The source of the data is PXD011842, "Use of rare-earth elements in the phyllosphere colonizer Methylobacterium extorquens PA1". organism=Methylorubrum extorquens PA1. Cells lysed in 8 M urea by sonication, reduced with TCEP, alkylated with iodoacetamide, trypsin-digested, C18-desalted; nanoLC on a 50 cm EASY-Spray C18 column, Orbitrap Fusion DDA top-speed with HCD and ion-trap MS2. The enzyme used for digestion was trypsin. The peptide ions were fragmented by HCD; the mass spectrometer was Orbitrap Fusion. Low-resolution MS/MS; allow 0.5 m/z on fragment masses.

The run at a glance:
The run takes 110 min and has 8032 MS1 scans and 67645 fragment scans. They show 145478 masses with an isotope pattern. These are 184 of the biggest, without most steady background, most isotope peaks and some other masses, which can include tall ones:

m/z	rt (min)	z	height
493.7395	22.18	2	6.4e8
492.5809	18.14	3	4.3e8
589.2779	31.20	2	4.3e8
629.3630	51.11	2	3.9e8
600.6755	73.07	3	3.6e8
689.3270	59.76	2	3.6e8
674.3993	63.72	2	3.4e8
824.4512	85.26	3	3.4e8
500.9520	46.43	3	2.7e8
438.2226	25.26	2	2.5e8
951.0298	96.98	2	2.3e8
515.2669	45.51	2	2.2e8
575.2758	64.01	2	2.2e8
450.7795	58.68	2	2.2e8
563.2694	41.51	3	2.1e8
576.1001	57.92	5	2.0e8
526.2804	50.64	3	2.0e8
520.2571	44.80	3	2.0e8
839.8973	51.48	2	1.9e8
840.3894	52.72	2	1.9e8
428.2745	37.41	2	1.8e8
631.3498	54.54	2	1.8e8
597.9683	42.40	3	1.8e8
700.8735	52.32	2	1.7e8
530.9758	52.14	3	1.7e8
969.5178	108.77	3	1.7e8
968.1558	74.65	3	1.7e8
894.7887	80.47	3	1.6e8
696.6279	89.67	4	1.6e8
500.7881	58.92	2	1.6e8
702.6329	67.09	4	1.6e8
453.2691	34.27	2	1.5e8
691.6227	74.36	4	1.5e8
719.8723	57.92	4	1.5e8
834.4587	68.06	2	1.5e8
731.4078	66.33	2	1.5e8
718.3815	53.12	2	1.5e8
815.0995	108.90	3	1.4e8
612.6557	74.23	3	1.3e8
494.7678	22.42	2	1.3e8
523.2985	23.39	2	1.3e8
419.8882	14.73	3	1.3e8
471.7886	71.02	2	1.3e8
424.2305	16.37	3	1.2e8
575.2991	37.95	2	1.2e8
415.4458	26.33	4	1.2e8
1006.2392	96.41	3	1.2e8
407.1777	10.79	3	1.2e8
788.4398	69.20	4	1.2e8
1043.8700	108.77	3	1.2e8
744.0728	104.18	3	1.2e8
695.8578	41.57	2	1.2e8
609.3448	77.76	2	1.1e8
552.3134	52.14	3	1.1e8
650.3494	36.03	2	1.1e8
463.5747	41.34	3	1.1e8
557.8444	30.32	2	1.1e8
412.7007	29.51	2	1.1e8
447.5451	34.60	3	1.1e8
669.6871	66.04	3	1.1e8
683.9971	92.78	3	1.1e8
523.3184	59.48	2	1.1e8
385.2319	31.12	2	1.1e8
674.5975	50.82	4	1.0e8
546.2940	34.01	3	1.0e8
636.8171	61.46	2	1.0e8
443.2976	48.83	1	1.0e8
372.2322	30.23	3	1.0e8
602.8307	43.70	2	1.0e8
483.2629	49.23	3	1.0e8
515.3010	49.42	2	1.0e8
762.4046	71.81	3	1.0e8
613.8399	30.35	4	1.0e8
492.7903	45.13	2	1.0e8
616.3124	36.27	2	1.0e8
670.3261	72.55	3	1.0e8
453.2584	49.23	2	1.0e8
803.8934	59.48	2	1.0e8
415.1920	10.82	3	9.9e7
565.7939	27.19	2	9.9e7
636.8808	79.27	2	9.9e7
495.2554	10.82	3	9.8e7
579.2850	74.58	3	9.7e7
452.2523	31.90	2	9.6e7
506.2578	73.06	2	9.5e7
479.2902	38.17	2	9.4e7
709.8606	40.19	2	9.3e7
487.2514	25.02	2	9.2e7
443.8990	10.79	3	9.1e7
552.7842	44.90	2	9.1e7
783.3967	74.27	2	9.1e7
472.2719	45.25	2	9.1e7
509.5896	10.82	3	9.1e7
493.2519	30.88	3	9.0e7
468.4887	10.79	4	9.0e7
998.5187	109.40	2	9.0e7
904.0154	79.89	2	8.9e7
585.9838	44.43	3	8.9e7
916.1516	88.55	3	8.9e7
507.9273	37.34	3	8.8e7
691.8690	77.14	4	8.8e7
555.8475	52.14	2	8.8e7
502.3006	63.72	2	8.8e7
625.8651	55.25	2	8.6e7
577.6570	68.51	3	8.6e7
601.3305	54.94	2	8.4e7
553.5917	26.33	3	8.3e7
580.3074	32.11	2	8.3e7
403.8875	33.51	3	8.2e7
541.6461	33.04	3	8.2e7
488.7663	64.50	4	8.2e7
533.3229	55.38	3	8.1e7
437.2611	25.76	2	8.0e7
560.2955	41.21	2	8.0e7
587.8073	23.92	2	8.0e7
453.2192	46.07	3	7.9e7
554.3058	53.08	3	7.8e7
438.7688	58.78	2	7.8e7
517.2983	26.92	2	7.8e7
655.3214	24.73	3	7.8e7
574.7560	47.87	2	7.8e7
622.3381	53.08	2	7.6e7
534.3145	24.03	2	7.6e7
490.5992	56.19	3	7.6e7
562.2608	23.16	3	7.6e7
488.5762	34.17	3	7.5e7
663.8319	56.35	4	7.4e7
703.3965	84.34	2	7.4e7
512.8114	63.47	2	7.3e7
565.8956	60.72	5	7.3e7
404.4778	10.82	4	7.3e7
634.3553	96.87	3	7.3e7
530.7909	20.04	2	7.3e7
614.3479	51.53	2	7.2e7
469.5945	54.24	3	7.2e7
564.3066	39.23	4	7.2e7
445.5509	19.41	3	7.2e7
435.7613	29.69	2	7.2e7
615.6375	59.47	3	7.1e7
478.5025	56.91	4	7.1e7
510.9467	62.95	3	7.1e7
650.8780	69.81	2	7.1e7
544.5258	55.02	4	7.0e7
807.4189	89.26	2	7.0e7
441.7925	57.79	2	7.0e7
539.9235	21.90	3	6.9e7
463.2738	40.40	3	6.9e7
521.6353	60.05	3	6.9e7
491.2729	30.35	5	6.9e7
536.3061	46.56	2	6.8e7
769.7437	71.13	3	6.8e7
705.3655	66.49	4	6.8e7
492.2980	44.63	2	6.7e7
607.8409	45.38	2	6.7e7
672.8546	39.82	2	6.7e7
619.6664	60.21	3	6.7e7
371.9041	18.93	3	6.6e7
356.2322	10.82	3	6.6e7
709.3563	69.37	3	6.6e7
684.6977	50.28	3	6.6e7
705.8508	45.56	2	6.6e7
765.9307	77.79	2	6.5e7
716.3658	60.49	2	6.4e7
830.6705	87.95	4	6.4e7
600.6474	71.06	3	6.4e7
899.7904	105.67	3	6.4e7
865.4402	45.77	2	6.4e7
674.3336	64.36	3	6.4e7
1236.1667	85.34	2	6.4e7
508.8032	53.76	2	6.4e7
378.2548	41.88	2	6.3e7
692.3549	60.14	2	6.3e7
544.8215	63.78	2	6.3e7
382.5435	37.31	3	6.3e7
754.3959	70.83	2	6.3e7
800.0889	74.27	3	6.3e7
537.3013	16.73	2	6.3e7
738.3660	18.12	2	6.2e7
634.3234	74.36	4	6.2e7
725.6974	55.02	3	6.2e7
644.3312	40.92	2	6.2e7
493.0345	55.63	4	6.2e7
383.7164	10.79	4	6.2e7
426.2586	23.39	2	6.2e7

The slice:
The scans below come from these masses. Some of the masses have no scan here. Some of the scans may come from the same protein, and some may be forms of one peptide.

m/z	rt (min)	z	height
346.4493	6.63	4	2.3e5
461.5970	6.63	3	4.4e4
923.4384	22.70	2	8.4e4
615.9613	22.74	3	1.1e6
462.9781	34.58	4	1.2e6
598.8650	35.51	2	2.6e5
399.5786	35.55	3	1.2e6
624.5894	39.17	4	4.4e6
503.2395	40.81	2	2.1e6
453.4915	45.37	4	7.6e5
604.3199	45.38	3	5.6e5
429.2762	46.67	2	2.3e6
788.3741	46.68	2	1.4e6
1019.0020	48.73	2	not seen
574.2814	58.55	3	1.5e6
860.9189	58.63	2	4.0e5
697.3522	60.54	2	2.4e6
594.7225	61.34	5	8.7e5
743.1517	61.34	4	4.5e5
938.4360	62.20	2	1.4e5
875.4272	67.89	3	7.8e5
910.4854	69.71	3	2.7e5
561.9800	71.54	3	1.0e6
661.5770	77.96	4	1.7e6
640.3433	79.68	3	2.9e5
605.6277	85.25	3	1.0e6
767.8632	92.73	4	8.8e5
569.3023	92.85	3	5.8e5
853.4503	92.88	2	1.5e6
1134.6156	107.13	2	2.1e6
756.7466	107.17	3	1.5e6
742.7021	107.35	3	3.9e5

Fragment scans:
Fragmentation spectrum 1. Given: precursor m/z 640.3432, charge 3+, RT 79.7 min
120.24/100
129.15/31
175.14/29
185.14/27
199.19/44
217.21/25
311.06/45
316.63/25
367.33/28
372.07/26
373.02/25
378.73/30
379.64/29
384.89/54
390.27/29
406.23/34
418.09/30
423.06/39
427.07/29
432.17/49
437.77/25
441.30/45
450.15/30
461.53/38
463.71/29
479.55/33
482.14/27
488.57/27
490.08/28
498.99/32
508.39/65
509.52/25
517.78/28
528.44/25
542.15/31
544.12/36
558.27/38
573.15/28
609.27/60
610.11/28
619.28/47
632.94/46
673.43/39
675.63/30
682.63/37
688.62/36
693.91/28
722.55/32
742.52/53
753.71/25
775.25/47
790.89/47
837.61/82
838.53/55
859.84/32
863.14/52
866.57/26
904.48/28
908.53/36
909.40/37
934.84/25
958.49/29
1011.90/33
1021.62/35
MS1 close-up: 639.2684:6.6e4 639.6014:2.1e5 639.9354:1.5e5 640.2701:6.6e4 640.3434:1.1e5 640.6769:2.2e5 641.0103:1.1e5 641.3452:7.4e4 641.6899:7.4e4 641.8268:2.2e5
Marked peaks: y1 = 175.14; y3 = 508.39; y4 = 609.27; y5 = 722.55; y6 = 837.61; y7 = 908.53; y8 = 1021.62; y10++ = 619.28; b8++ = 450.15; b10++ = 542.15; immonium F = 120.24; y3 iso1 = 509.52; y4 iso1 = 610.11; y6 iso1 = 838.53
Putative peptide: GRLLENQSLADLTWFR
Reliability: 95%
Alternative assignments: none in contention
Protein: UDP-N-acetylenolpyruvoylglucosamine reductase (murB, A9VWV7, Methylorubrum extorquens)

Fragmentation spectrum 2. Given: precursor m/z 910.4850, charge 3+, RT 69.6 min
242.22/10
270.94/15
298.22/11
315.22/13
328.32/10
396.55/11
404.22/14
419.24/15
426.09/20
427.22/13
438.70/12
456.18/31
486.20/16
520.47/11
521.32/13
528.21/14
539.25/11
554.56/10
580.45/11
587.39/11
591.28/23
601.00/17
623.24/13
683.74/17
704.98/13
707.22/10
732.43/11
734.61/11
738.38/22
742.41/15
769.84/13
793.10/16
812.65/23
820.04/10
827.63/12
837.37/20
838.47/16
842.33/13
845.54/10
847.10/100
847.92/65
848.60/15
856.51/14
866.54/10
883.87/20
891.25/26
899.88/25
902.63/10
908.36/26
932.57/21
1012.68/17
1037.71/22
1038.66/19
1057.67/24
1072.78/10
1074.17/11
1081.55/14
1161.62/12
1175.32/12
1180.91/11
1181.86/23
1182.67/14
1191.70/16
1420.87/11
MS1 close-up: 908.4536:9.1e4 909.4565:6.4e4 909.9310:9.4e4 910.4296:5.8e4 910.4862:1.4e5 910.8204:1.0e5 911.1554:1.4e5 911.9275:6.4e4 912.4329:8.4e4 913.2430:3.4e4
Marked peaks: y4 = 456.18; y8 = 812.65; y10 = 1012.68; y12 = 1180.91; y15++ = 769.84; y17++ = 847.10; b7 = 738.38; b8 = 837.37; b8++ = 419.24; b12 = 1191.70; y9-NH3 = 866.54; b9-H2O = 932.57; b10 or b21++ = 1037.71
Putative peptide: ARNPEAVVISPGPC(+57.02)TPAEAGVSLPAIR
Reliability: 90%
Alternative assignments: none in contention
Protein: Aminodeoxychorismate/anthranilate synthase component II (KEC54_22025, A0AAX3WC43, Methylorubrum extorquens)

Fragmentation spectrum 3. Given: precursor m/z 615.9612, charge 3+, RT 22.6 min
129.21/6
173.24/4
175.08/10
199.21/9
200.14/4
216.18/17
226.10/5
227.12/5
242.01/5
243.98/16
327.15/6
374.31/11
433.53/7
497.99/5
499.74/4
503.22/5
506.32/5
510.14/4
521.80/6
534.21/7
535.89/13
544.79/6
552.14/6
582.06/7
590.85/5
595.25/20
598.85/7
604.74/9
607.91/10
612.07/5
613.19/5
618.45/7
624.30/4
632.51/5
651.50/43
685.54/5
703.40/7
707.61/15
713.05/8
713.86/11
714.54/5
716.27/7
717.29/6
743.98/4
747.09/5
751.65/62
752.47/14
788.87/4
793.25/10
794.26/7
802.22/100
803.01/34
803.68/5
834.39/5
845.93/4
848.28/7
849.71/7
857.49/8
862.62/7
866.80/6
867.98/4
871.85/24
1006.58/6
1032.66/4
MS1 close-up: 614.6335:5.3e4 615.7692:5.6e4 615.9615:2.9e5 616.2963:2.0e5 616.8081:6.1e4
Marked peaks: y1 = 175.08; y3 = 374.31; y4 = 503.22; y5 = 632.51; y6 = 703.40; y11 = 1032.66; y12++ = 595.25; y13++ = 651.50; y15++ = 751.65; y16++ = 802.22; b2 = 243.98; b13++ = 607.91; y17-H2O++ = 857.49; b2-H2O = 226.10; b2-NH3 = 227.12; b3-H2O = 327.15; a2 = 216.18; y16-H2O++ or y16-NH3++ = 793.25
Putative peptide: NETAELRGGAGSAEEQAR
Reliability: 99%
Alternative assignments: none in contention
Protein: 3-deoxy-D-manno-oct-2-ulosonic acid (Kdo) hydroxylase (TK0001_0757, A0A2N9AJ37, Methylorubrum extorquens)

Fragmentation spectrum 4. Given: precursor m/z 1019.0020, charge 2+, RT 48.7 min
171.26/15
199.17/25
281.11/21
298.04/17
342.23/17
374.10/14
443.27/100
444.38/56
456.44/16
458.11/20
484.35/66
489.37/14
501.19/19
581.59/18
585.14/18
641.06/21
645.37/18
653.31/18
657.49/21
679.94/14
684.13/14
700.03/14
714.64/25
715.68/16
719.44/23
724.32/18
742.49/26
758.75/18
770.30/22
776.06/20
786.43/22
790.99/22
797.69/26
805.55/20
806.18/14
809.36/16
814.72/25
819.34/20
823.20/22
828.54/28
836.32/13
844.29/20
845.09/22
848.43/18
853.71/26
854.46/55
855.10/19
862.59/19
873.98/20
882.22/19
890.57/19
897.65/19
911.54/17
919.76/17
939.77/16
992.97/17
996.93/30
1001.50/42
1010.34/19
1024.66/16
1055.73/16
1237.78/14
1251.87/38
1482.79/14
Marked peaks: none made
Putative peptide: unassigned

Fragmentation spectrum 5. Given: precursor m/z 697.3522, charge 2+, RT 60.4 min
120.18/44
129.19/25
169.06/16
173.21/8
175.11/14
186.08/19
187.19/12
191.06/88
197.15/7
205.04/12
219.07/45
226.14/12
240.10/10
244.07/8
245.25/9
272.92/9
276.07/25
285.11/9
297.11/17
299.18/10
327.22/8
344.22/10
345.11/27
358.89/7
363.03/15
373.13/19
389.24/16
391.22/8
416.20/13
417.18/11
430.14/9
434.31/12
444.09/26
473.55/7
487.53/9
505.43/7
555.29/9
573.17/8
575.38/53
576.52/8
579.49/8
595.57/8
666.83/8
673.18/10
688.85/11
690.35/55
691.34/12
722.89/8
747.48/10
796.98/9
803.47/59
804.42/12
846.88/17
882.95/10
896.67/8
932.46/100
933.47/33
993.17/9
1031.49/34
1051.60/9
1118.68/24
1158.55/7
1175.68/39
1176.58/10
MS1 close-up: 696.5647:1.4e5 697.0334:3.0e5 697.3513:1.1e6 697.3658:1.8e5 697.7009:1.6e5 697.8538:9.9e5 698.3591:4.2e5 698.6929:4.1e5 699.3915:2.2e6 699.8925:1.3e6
Marked peaks: y1 = 175.11; y3 = 389.24; y5 = 575.38; y6 = 690.35; y7 = 803.47; y8 = 932.46; y9 = 1031.49; y10 = 1118.68; y11 = 1175.68; b2 = 219.07; b3 = 276.07; b4 = 363.03; y11-NH3 = 1158.55; b4-H2O = 345.11; b6-H2O = 573.17; a2 = 191.06; a5 = 434.31; immonium F = 120.18; y5 iso1 = 576.52; y6 iso1 = 691.34; y7 iso1 = 804.42; y8 iso1 = 933.47; y11 iso1 = 1176.58
Putative peptide: AFGSVEIDGETIR
Reliability: 99%
Alternative assignments: none in contention
Protein: UDP-N-acetylenolpyruvoylglucosamine reductase (murB, A9VWV7, Methylorubrum extorquens)

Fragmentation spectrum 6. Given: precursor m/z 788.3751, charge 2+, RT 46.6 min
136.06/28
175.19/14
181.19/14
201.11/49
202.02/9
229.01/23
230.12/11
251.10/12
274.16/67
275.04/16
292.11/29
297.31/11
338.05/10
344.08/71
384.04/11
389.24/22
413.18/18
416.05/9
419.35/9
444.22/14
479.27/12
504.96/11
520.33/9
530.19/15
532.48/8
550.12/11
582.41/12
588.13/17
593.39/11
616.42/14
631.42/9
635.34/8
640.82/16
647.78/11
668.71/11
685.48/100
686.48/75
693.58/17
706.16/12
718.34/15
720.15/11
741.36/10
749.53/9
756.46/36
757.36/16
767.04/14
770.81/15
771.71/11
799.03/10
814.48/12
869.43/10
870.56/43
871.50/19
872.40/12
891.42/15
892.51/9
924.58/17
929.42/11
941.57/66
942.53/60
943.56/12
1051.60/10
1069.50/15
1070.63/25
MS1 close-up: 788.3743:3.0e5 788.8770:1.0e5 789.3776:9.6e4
Marked peaks: y1 = 175.19; y2 = 274.16; y3 = 389.24; y6 = 685.48; y7 = 756.46; y8 = 870.56; y9 = 941.57; y10 = 1069.50; b2 = 229.01; b3 = 344.08; b5 = 635.34; b6 = 706.16; b8 = 891.42; a2 = 201.11; a4 = 479.27; immonium Y = 136.06; y7 iso1 = 757.36; y8 iso1 = 871.50; b8 iso1 = 892.51
Putative peptide: DLDYQANAPQADVR
Reliability: 99%
Alternative assignments: none in contention
Protein: 3-deoxy-D-manno-oct-2-ulosonic acid (Kdo) hydroxylase (TK0001_0757, A0A2N9AJ37, Methylorubrum extorquens)

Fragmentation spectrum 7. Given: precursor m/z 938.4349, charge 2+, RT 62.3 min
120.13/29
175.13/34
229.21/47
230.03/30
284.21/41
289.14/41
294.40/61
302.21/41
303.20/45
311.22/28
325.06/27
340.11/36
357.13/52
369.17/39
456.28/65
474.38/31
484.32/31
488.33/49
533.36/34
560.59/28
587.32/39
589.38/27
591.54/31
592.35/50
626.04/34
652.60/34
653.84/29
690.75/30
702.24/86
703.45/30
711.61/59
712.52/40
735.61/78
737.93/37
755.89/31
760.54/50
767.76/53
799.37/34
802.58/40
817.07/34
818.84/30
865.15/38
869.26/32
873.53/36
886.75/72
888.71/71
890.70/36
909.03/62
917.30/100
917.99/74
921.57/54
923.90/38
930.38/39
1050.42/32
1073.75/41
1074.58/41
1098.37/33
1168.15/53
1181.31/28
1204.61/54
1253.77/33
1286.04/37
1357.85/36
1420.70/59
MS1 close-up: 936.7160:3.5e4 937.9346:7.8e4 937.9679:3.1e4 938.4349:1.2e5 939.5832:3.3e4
Marked peaks: y1 = 175.13; y2 = 289.14; y8 = 1073.75; y9 = 1204.61; y11 = 1420.70; y12++ = 760.54; y15++ = 888.71; b3 = 229.21; b4 = 357.13; b5 = 456.28; immonium F = 120.13
Putative peptide: (+43.01)-GGAQVSEMHC(+57.02)NFLINR
Reliability: 85%
Alternative assignments: none in contention
Protein: UDP-N-acetylenolpyruvoylglucosamine reductase (murB, A9VWV7, Methylorubrum extorquens)

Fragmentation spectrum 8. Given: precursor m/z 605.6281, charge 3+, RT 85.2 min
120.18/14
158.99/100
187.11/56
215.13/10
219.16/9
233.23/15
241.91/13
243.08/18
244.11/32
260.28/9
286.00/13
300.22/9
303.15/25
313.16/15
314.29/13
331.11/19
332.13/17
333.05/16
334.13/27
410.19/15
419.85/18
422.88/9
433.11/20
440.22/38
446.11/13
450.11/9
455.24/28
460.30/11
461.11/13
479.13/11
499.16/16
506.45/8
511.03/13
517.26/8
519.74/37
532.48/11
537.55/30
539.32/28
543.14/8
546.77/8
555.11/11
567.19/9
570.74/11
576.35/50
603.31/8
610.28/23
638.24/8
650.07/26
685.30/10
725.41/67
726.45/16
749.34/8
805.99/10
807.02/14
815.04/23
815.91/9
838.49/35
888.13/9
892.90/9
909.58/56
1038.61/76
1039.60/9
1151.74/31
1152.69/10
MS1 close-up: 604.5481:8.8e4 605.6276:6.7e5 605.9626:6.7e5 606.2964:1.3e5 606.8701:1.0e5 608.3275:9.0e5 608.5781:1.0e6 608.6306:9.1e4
Marked peaks: y4 = 440.22; y5 = 539.32; y6 = 610.28; y7 = 725.41; y8 = 838.49; y8++ = 419.85; y9 = 909.58; y9++ = 455.24; y10 = 1038.61; y10++ = 519.74; y11 = 1151.74; y11++ = 576.35; y12++ = 650.07; y13++ = 685.30; y16++ = 815.04; b2 = 187.11; b3 = 244.11; b4 = 331.11; b5 = 446.11; b6 = 517.26; b12++ = 603.31; y2-NH3 = 215.13; b4-H2O = 313.16; b6-H2O = 499.16; a2 = 158.99; a8 = 749.34; y3 or a4 = 303.15; immonium F = 120.18; y7 iso1 = 726.45; y10 iso1 = 1039.60; y11 iso1 = 1152.69
Putative peptide: DAGSDAFLEALDAVHAGR
Reliability: 99%
Alternative assignments: none in contention
Protein: Response regulator transcription factor (KEC54_23205, A0AAX3WFF5, Methylorubrum extorquens)

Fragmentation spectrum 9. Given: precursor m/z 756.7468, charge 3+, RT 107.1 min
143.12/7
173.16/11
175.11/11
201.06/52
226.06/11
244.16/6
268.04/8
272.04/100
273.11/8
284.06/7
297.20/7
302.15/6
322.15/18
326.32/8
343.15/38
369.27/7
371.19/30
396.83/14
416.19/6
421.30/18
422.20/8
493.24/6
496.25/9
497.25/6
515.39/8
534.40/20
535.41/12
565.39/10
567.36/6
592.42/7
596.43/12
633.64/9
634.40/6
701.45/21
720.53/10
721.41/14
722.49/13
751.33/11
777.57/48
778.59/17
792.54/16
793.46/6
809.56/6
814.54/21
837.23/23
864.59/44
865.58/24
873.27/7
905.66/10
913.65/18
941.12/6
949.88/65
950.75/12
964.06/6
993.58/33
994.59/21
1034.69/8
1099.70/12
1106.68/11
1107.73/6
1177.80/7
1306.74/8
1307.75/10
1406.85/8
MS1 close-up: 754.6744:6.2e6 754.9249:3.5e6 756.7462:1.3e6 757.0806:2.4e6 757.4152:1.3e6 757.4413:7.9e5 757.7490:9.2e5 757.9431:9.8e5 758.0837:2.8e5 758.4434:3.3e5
Marked peaks: y1 = 175.11; y2 = 322.15; y3 = 421.30; y4 = 534.40; y4++ = 268.04; y5 = 633.64; y6 = 720.53; y7 = 777.57; y8 = 864.59; y9 = 993.58; y10 = 1106.68; y11 = 1177.80; y12 = 1306.74; y16++ = 837.23; y19++ = 949.88; y21++ = 1034.69; b2 = 201.06; b3 = 272.04; b4 = 371.19; b7 = 596.43; b18-H2O++ = 809.56; a2 = 173.16; a3 = 244.16; a4 = 343.15; y7 iso1 = 778.59; y8 iso1 = 865.58; y9 iso1 = 994.59; y10 iso1 = 1107.73
Putative peptide: AEAVPGAPGLVEALESGSVLVFR
Reliability: 99%
Alternative assignments: none in contention
Protein: 3-deoxy-D-manno-oct-2-ulosonic acid (Kdo) hydroxylase (TK0001_0757, A0A2N9AJ37, Methylorubrum extorquens)

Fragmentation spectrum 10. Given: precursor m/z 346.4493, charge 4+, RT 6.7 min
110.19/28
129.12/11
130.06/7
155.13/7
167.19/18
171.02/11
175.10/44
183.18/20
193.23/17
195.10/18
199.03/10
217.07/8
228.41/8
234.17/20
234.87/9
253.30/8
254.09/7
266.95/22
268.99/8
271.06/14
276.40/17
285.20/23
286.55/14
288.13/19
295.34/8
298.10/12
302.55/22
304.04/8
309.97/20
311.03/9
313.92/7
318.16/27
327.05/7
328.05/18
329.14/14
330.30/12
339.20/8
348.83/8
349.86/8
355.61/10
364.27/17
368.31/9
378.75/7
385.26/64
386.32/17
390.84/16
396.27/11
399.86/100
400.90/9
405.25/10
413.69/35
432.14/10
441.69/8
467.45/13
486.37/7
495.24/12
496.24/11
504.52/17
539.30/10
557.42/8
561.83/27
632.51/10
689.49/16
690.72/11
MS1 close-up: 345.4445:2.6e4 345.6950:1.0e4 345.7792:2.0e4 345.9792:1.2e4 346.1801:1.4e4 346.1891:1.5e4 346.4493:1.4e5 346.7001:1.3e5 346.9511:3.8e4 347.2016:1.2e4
Marked peaks: y1 = 175.10; y2 = 288.13; y3 = 385.26; y4 = 486.37; y5 = 557.42; b2 = 129.12; b3 = 285.20; b5 = 495.24; b8++ = 413.69; y5-H2O or b11-H2O++ = 539.30; immonium H = 110.19; y3 iso1 = 386.32
Putative peptide: AGRPLHGHATPIR
Reliability: 98%
Alternative assignments: none in contention
Protein: Aminodeoxychorismate/anthranilate synthase component II (KEC54_22025, A0AAX3WC43, Methylorubrum extorquens)

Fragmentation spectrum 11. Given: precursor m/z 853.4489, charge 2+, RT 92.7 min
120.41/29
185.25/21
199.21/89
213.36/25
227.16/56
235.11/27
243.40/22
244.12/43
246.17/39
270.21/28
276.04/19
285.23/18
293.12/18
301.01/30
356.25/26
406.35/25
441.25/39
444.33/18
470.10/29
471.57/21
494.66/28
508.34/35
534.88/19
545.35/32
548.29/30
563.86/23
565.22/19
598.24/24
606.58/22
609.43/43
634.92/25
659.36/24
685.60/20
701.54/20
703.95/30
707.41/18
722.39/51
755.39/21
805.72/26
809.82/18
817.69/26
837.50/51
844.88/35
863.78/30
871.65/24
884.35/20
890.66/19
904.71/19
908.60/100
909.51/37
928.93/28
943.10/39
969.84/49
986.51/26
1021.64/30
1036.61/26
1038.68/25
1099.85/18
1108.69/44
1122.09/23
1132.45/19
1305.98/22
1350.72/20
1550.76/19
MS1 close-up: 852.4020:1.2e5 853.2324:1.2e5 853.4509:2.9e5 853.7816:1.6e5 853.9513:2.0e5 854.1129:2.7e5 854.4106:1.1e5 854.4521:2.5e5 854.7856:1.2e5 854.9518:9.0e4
Compared with scan 1, this peptide measures about 213.12 Da lighter. Shared peaks include scan 1's y3, y4, y5, y6, y7 and y8.
Marked peaks: y3 = 508.34; y4 = 609.43; y5 = 722.39; y6 = 837.50; y7 = 908.60; y8 = 1021.64; y9 = 1108.69; y11 = 1350.72; b2 = 227.16; b3 = 356.25; b4 = 470.10; b5 = 598.24; b6 = 685.60; a2 = 199.21; parent-H2O++ = 844.88; y7 iso1 = 909.51
Putative peptide: LLENQSLADLTWFR
Reliability: 99%
Alternative assignments: none in contention
Protein: UDP-N-acetylenolpyruvoylglucosamine reductase (murB, A9VWV7, Methylorubrum extorquens)

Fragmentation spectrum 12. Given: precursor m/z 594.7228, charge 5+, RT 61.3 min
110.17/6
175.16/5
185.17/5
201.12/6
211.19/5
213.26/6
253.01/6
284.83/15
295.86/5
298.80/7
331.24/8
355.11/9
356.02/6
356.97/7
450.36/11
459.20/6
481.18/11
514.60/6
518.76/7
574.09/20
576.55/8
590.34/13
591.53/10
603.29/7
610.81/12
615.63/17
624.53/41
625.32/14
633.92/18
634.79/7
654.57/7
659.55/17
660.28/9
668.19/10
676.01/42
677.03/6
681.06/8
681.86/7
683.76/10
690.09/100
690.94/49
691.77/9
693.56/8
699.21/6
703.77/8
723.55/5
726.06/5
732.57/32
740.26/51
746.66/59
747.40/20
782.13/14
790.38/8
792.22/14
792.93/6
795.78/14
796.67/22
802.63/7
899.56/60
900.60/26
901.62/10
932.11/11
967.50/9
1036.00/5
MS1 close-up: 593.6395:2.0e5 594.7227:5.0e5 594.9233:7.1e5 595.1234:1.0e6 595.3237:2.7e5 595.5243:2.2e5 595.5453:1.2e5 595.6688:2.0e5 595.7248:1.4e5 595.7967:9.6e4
Marked peaks: y1 = 175.16; y3 = 331.24; y4 = 459.20; y5 = 590.34; y5++ = 295.86; y7 = 802.63; y8 = 899.56; y8++ = 450.36; y9++ = 518.76; y10++ = 576.55; y11++ = 633.92; y13++ = 740.26; y14++ = 796.67; y21+++ = 792.22; b6++ = 298.80; b7 = 693.56; b11++ = 574.09; b12++ = 624.53; b13++ = 690.09; b14++ = 746.66; b18++ = 967.50; b19++ = 1036.00; b8-NH3 = 747.40; b13-H2O++ = 681.06; immonium H = 110.17; y8 iso1 = 900.60
Putative peptide: ASARPLPARPETMLVIDDHPIVMQGVR
Reliability: 98%
Alternative assignments: none in contention
Protein: Response regulator transcription factor (KEC54_23205, A0AAX3WFF5, Methylorubrum extorquens)

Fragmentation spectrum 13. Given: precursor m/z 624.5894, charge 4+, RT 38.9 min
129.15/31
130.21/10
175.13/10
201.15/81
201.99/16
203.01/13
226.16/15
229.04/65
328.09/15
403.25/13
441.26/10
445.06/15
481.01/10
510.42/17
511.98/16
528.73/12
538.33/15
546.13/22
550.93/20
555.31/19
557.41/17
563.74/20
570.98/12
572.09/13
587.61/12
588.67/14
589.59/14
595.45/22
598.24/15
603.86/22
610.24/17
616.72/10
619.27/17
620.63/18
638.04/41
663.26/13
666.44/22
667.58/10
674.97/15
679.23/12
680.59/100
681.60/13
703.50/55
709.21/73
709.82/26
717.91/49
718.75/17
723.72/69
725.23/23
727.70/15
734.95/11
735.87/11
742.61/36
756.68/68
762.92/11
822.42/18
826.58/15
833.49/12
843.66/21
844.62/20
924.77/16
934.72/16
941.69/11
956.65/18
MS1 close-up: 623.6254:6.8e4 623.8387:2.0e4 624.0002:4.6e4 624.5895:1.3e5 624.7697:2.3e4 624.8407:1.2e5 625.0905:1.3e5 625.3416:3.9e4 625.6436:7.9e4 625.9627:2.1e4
Marked peaks: y1 = 175.13; y19++ = 956.65; y19+++ = 638.04; b2 = 201.15; b13++ = 619.27; b21+++ = 680.59
Putative peptide: LSGVAGVTAPRLDLERSATGSGGAPR
Reliability: 40%
Alternative assignments: none in contention
Protein: Diguanylate phosphodiesterase (BK022_16825, A0A1S1P3I5, Methylorubrum extorquens), if the peptide is right

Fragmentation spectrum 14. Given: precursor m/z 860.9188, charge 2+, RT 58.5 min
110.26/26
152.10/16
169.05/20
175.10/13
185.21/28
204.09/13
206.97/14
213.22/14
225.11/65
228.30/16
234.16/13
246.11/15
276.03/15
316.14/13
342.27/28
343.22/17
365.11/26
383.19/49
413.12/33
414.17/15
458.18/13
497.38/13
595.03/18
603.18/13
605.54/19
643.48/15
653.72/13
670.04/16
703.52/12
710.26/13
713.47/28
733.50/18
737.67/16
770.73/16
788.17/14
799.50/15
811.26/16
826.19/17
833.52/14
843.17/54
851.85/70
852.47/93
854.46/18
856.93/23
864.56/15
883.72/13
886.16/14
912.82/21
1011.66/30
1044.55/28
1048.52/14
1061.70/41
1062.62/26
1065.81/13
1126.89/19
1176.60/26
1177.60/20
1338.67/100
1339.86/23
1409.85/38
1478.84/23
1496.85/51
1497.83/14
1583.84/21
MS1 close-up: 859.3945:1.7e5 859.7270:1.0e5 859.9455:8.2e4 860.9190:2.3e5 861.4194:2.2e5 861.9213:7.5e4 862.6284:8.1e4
Marked peaks: y1 = 175.10; y7 = 799.50; y9 = 1011.66; y10 = 1126.89; y12 = 1338.67; y12++ = 670.04; y13 = 1409.85; y14 = 1496.85; y15 = 1583.84; b2 = 225.11; b4 = 383.19; b7 = 710.26; y14-H2O = 1478.84; b2-H2O = 206.97; b4-H2O = 365.11; parent-H2O++ = 851.85; y12 iso1 = 1339.86; y14 iso1 = 1497.83
Putative peptide: HSSAPDDVIFTGATFR
Reliability: 99%
Alternative assignments: none in contention
Protein: UDP-N-acetylenolpyruvoylglucosamine reductase (murB, A9VWV7, Methylorubrum extorquens)

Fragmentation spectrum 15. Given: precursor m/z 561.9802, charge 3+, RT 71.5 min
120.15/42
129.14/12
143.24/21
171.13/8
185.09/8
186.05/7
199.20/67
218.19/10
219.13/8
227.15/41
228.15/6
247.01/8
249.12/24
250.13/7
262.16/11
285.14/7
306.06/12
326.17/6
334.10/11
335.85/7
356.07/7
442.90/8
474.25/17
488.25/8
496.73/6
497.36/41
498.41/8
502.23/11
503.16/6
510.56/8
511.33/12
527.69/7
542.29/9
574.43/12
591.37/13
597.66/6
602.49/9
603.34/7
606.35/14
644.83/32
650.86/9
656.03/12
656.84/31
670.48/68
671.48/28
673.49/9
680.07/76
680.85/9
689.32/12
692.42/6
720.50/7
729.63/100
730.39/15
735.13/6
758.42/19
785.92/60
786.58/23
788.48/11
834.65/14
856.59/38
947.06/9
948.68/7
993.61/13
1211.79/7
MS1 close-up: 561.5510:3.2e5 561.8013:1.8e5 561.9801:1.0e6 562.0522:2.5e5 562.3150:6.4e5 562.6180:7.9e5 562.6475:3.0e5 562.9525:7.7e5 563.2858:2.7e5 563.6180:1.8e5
Marked peaks: y2 = 262.16; y4 = 474.25; y6 = 670.48; y6++ = 335.85; y8 = 856.59; y9 = 993.61; y9++ = 497.36; y11 = 1211.79; y12++ = 680.07; y13++ = 729.63; y14++ = 785.92; b2 = 227.15; b3 = 326.17; y9-H2O++ = 488.25; y13-H2O++ = 720.50; b5-H2O = 542.29; b6-H2O = 673.49; a2 = 199.20; immonium F = 120.15; y6 iso1 = 671.48
Putative peptide: ILVFSMHADPVLVSR
Reliability: 99%
Alternative assignments: none in contention
Protein: Response regulator transcription factor (KEC54_23205, A0AAX3WFF5, Methylorubrum extorquens)

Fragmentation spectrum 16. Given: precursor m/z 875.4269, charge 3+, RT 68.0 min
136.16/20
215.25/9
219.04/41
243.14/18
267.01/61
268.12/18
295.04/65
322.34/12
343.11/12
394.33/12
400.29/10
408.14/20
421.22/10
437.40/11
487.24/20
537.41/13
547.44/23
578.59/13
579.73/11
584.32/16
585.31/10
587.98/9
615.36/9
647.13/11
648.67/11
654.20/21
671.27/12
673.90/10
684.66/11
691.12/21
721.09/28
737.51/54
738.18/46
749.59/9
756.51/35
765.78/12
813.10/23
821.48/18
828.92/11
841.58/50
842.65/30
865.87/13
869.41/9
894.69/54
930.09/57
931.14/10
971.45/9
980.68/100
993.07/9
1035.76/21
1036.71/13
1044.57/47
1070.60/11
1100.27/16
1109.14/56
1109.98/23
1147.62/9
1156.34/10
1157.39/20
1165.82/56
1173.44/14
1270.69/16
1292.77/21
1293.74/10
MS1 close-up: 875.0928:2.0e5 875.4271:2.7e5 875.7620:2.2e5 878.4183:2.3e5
Marked peaks: y3 = 400.29; y4 = 487.24; y5 = 615.36; y7 = 841.58; y7++ = 421.22; y11 = 1270.69; y12++ = 671.27; y13++ = 721.09; y14++ = 756.51; y15++ = 813.10; y16++ = 894.69; y17++ = 930.09; y18++ = 980.68; y18+++ = 654.20; y19++ = 1044.57; y20++ = 1109.14; y21++ = 1165.82; b2 = 295.04; b3 = 408.14; a2 = 267.01; parent-H2O+++ = 869.41; y7 iso1 = 842.65
Putative peptide: YMLEQTAYIAVADQADPEKSPQR
Reliability: 50%
Alternative assignments: YMLEQTAYLAVADQADPEKSPQR - 50%
Protein: 3-deoxy-D-manno-oct-2-ulosonic acid (Kdo) hydroxylase (TK0001_0757, A0A2N9AJ37, Methylorubrum extorquens)

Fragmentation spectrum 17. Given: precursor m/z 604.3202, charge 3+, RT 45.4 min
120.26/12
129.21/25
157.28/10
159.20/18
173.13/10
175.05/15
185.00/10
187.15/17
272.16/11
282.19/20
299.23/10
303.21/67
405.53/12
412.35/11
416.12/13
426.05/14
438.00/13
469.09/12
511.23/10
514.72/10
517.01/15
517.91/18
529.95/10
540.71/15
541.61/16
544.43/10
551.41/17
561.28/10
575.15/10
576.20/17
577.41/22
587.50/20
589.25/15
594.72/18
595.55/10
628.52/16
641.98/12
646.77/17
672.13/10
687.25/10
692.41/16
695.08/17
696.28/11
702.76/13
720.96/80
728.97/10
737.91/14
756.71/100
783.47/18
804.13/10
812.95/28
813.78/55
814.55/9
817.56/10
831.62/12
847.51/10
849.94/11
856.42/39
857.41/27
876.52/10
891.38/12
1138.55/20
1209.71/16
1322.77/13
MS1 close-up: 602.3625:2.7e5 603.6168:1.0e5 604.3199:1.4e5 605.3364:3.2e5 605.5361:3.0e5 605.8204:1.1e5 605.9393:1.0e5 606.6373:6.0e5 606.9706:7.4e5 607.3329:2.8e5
Marked peaks: y1 = 175.05; y2 = 303.21; y7 = 876.52; y10++ = 641.98; y11++ = 692.41; y12++ = 720.96; y13++ = 756.71; y14++ = 812.95; y15++ = 856.42; b2 = 187.15; b3-H2O = 282.19; b6-H2O = 511.23; a2 = 159.20; a3 = 272.16; y8++ or b10++ = 517.01; immonium F = 120.26
Putative peptide: VSLAGTSYRPFDVDKR
Reliability: 99%
Alternative assignments: none in contention
Protein: 3-deoxy-D-manno-oct-2-ulosonic acid (Kdo) hydroxylase (TK0001_0757, A0A2N9AJ37, Methylorubrum extorquens)

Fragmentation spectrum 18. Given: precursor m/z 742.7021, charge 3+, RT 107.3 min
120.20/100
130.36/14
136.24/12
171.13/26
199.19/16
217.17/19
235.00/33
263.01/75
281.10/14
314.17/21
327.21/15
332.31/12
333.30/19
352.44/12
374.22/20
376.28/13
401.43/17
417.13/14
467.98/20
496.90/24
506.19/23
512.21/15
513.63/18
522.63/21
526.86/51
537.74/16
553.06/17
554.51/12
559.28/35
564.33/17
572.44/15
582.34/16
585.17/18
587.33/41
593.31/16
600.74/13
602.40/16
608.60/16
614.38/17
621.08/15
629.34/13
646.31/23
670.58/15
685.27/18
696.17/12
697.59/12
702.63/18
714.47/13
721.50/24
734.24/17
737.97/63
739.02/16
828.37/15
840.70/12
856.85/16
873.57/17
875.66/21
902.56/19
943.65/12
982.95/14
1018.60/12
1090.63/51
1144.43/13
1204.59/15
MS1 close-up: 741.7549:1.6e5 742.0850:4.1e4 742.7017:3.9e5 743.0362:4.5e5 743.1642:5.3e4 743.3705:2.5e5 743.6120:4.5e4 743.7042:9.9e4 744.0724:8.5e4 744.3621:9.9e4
Marked peaks: y2 = 333.30; y9 = 1090.63; y10++ = 602.40; y12++ = 702.63; y13++ = 737.97; y18++ = 982.95; b2 = 263.01; b10++ = 512.21; b6-H2O = 587.33; a2 = 235.00; immonium F = 120.20
Putative peptide: FDASALFASLLGTEEHGFWK
Reliability: 45%
Alternative assignments: none in contention
Protein: Trehalase (KEC54_25845, A0AAX3WI83, Methylorubrum extorquens), if the peptide is right

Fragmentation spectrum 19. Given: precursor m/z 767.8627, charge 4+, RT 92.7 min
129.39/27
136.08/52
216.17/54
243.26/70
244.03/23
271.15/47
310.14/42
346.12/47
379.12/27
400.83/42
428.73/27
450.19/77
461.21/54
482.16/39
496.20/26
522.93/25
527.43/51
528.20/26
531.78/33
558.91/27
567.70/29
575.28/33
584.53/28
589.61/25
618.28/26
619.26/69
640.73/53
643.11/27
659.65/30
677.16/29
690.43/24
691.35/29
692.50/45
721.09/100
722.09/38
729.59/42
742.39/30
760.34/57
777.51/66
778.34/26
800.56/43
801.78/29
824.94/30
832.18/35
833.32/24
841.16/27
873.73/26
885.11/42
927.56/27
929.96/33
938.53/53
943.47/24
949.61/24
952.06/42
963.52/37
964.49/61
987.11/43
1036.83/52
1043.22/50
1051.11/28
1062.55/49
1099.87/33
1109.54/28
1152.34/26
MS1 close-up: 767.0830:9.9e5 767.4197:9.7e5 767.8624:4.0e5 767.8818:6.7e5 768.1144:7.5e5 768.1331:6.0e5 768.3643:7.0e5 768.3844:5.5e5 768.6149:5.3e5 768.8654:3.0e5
Marked peaks: y3 = 379.12; y4 = 450.19; y7 = 729.59; y8 = 800.56; y9 = 963.52; y10 = 1062.55; y13++ = 721.09; y14++ = 777.51; y16++ = 885.11; y26+++ = 952.06; b2 = 216.17; b7 = 760.34; immonium Y = 136.08
Putative peptide: SQTGRDDPQSLDSQLC(+57.02)FAVYAAAHAFGR
Reliability: 99%
Alternative assignments: none in contention
Protein: HTH-type transcriptional regulator TtmR (ttmR, P0DX95, Methylorubrum extorquens)

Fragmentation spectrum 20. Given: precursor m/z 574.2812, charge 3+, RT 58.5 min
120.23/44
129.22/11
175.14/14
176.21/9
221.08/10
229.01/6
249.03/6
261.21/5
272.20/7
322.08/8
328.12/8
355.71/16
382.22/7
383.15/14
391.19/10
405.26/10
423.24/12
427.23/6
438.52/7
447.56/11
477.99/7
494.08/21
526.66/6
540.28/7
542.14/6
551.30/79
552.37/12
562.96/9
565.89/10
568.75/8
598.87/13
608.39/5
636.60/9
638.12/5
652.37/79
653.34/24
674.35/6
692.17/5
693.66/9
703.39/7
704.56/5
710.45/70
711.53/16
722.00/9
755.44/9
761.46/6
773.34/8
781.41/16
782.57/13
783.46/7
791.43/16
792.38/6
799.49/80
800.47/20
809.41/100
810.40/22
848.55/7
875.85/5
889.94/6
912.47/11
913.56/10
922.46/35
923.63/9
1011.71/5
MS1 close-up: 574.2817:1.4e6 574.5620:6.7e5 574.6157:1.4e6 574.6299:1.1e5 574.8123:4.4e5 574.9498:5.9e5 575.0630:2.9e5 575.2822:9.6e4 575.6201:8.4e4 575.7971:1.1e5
Same neutral mass as scan 14, at another charge and at about the same time. The peaks in common include that scan's b4, b7, y1, y7 and y9.
Marked peaks: y1 = 175.14; y2 = 322.08; y3 = 423.24; y5 = 551.30; y6 = 652.37; y7 = 799.49; y8 = 912.47; y9 = 1011.71; b4 = 383.15; b7 = 710.45; b7++ = 355.71; b8 = 809.41; b9 = 922.46; y7-H2O = 781.41; b8++ or y3-H2O = 405.26; immonium F = 120.23; y5 iso1 = 552.37; y6 iso1 = 653.34; b7 iso1 = 711.53; y7 iso1 = 800.47; b8 iso1 = 810.40; b9 iso1 = 923.63
Putative peptide: HSSAPDDVIFTGATFR
Reliability: 99%
Alternative assignments: none in contention
Protein: UDP-N-acetylenolpyruvoylglucosamine reductase (murB, A9VWV7, Methylorubrum extorquens)

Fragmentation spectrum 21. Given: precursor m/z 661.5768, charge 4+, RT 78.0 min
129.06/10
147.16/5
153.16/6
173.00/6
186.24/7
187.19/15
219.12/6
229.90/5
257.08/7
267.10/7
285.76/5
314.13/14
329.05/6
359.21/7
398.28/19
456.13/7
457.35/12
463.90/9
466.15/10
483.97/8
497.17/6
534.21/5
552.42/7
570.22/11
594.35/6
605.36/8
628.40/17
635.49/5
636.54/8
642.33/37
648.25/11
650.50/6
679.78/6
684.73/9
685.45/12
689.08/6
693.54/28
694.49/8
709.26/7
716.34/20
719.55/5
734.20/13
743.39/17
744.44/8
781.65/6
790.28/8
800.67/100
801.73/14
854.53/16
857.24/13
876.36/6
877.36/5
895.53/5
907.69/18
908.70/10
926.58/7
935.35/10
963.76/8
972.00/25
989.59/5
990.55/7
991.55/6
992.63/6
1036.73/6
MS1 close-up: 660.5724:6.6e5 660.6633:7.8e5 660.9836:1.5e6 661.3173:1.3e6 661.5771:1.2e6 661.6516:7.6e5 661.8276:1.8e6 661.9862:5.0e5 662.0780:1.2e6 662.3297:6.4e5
Marked peaks: none made
Putative peptide: no reliable match

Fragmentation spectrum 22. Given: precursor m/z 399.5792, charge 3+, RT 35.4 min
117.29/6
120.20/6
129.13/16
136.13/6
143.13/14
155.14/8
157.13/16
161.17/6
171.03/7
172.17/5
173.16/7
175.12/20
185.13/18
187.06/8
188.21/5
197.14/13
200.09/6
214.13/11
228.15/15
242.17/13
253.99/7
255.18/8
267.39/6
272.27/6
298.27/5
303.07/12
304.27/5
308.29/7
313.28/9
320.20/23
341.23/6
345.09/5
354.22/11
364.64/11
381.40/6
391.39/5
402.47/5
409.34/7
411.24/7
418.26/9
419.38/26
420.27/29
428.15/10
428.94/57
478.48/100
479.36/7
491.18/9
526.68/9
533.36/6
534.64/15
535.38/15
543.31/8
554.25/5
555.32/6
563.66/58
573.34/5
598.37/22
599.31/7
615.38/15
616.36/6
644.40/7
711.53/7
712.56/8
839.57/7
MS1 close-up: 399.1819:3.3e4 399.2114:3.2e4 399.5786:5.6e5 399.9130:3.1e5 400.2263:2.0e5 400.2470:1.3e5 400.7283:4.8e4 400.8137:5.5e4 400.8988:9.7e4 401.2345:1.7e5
Marked peaks: y1 = 175.12; y5 = 615.38; y5++ = 308.29; y6++ = 364.64; y7++ = 428.94; y8++ = 478.48; y10++ = 563.66; b2 = 129.13; b3 = 242.17; b4 = 341.23; y1-H2O = 157.13; y3-NH3 = 428.15; y5-NH3 = 598.37; a3 = 214.13; y2-H2O or a4 = 313.28; y5-NH3 iso1 = 599.31; y5 iso1 = 616.36
Putative peptide: AGLVQIAVNRR
Reliability: 99%
Alternative assignments: none in contention
Protein: Response regulator transcription factor (KEC54_23205, A0AAX3WFF5, Methylorubrum extorquens)

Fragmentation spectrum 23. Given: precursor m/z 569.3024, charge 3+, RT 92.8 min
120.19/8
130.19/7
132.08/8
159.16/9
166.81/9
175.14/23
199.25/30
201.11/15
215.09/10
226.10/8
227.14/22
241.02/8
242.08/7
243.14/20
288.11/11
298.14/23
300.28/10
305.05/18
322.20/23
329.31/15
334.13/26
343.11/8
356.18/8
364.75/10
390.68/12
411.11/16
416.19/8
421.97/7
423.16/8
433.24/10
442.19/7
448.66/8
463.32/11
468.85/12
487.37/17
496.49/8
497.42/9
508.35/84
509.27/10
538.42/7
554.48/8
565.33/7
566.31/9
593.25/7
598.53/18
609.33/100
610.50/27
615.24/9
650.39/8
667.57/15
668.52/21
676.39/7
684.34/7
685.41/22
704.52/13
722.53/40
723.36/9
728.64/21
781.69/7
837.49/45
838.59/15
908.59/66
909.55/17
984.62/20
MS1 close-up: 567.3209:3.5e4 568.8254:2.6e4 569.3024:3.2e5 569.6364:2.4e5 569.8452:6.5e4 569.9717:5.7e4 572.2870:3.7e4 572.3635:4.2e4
The same neutral mass as scan 11, at another charge and at about the same time. The peaks in common include that scan's b2, b3, b6, y3, y4, y5, y6 and y7.
Marked peaks: y1 = 175.14; y2 = 322.20; y3 = 508.35; y4 = 609.33; y5 = 722.53; y6 = 837.49; y7 = 908.59; b2 = 227.14; b3 = 356.18; b6 = 685.41; b9 = 984.62; a2 = 199.25; immonium F = 120.19; immonium W = 159.16; y3 iso1 = 509.27; y4 iso1 = 610.50; y5 iso1 = 723.36; y6 iso1 = 838.59; y7 iso1 = 909.55
Putative peptide: LLENQSLADLTWFR
Reliability: 99%
Alternative assignments: none in contention
Protein: UDP-N-acetylenolpyruvoylglucosamine reductase (murB, A9VWV7, Methylorubrum extorquens)

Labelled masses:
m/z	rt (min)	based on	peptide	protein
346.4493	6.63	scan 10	AGRPLHGHATPIR	Aminodeoxychorismate/anthranilate synthase component II (A0AAX3WC43)
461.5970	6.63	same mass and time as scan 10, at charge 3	AGRPLHGHATPIR	Aminodeoxychorismate/anthranilate synthase component II (A0AAX3WC43)
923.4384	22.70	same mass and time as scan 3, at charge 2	NETAELRGGAGSAEEQAR	3-deoxy-D-manno-oct-2-ulosonic acid (Kdo) hydroxylase (A0A2N9AJ37)
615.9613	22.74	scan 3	NETAELRGGAGSAEEQAR	3-deoxy-D-manno-oct-2-ulosonic acid (Kdo) hydroxylase (A0A2N9AJ37)
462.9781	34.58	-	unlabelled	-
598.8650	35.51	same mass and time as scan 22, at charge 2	AGLVQIAVNRR	Response regulator transcription factor (A0AAX3WFF5)
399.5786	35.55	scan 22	AGLVQIAVNRR	Response regulator transcription factor (A0AAX3WFF5)
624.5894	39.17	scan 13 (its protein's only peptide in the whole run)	LSGVAGVTAPRLDLERSATGSGGAPR (only a guess)	Diguanylate phosphodiesterase (A0A1S1P3I5), if the peptide is right (rests on one peptide)
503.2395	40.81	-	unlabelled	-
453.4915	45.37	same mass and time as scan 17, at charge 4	VSLAGTSYRPFDVDKR	3-deoxy-D-manno-oct-2-ulosonic acid (Kdo) hydroxylase (A0A2N9AJ37)
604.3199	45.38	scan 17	VSLAGTSYRPFDVDKR	3-deoxy-D-manno-oct-2-ulosonic acid (Kdo) hydroxylase (A0A2N9AJ37)
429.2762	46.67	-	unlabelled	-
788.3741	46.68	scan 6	DLDYQANAPQADVR	3-deoxy-D-manno-oct-2-ulosonic acid (Kdo) hydroxylase (A0A2N9AJ37)
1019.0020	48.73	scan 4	unlabelled	-
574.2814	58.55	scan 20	HSSAPDDVIFTGATFR	murB
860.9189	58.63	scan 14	HSSAPDDVIFTGATFR	murB
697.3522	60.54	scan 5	AFGSVEIDGETIR	murB
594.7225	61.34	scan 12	ASARPLPARPETMLVIDDHPIVMQGVR	Response regulator transcription factor (A0AAX3WFF5)
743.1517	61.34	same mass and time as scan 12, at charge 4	ASARPLPARPETMLVIDDHPIVMQGVR	Response regulator transcription factor (A0AAX3WFF5)
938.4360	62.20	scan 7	(+43.01)-GGAQVSEMHC(+57.02)NFLINR	murB
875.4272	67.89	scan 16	YMLEQTAYIAVADQADPEKSPQR (I or L uncertain)	3-deoxy-D-manno-oct-2-ulosonic acid (Kdo) hydroxylase (A0A2N9AJ37)
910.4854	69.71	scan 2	ARNPEAVVISPGPC(+57.02)TPAEAGVSLPAIR	Aminodeoxychorismate/anthranilate synthase component II (A0AAX3WC43)
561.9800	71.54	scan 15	ILVFSMHADPVLVSR	Response regulator transcription factor (A0AAX3WFF5)
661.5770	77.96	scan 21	unlabelled	-
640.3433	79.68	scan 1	GRLLENQSLADLTWFR	murB
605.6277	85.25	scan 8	DAGSDAFLEALDAVHAGR	Response regulator transcription factor (A0AAX3WFF5)
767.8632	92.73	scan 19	SQTGRDDPQSLDSQLC(+57.02)FAVYAAAHAFGR	ttmR
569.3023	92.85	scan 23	LLENQSLADLTWFR	murB
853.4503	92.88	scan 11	LLENQSLADLTWFR	murB
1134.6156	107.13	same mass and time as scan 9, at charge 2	AEAVPGAPGLVEALESGSVLVFR	3-deoxy-D-manno-oct-2-ulosonic acid (Kdo) hydroxylase (A0A2N9AJ37)
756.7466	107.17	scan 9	AEAVPGAPGLVEALESGSVLVFR	3-deoxy-D-manno-oct-2-ulosonic acid (Kdo) hydroxylase (A0A2N9AJ37)
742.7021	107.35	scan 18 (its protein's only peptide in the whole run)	FDASALFASLLGTEEHGFWK (only a guess)	Trehalase (A0AAX3WI83), if the peptide is right (rests on one peptide)

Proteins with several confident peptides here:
- Scans 1, 5, 7, 11, 14, 20 and 23: 5 peptides of UDP-N-acetylenolpyruvoylglucosamine reductase (murB, A9VWV7, Methylorubrum extorquens). These scans cover residues 19-34, 91-103, 180-195 and 253-268 of its 309 residues.
- Scans 2 and 10: 2 peptides of Aminodeoxychorismate/anthranilate synthase component II (KEC54_22025, A0AAX3WC43, Methylorubrum extorquens). These scans cover residues 41-67 and 96-108 of its 209 residues.
- Scans 3, 6, 9, 16 and 17: 5 peptides of 3-deoxy-D-manno-oct-2-ulosonic acid (Kdo) hydroxylase (TK0001_0757, A0A2N9AJ37, Methylorubrum extorquens). These scans cover residues 39-61, 91-108, 135-150, 247-260 and 283-305 of its 317 residues.
- Scans 8, 12, 15 and 22: 4 peptides of Response regulator transcription factor (KEC54_23205, A0AAX3WFF5, Methylorubrum extorquens). These scans cover residues 6-32, 93-107, 120-137 and 211-221 of its 225 residues.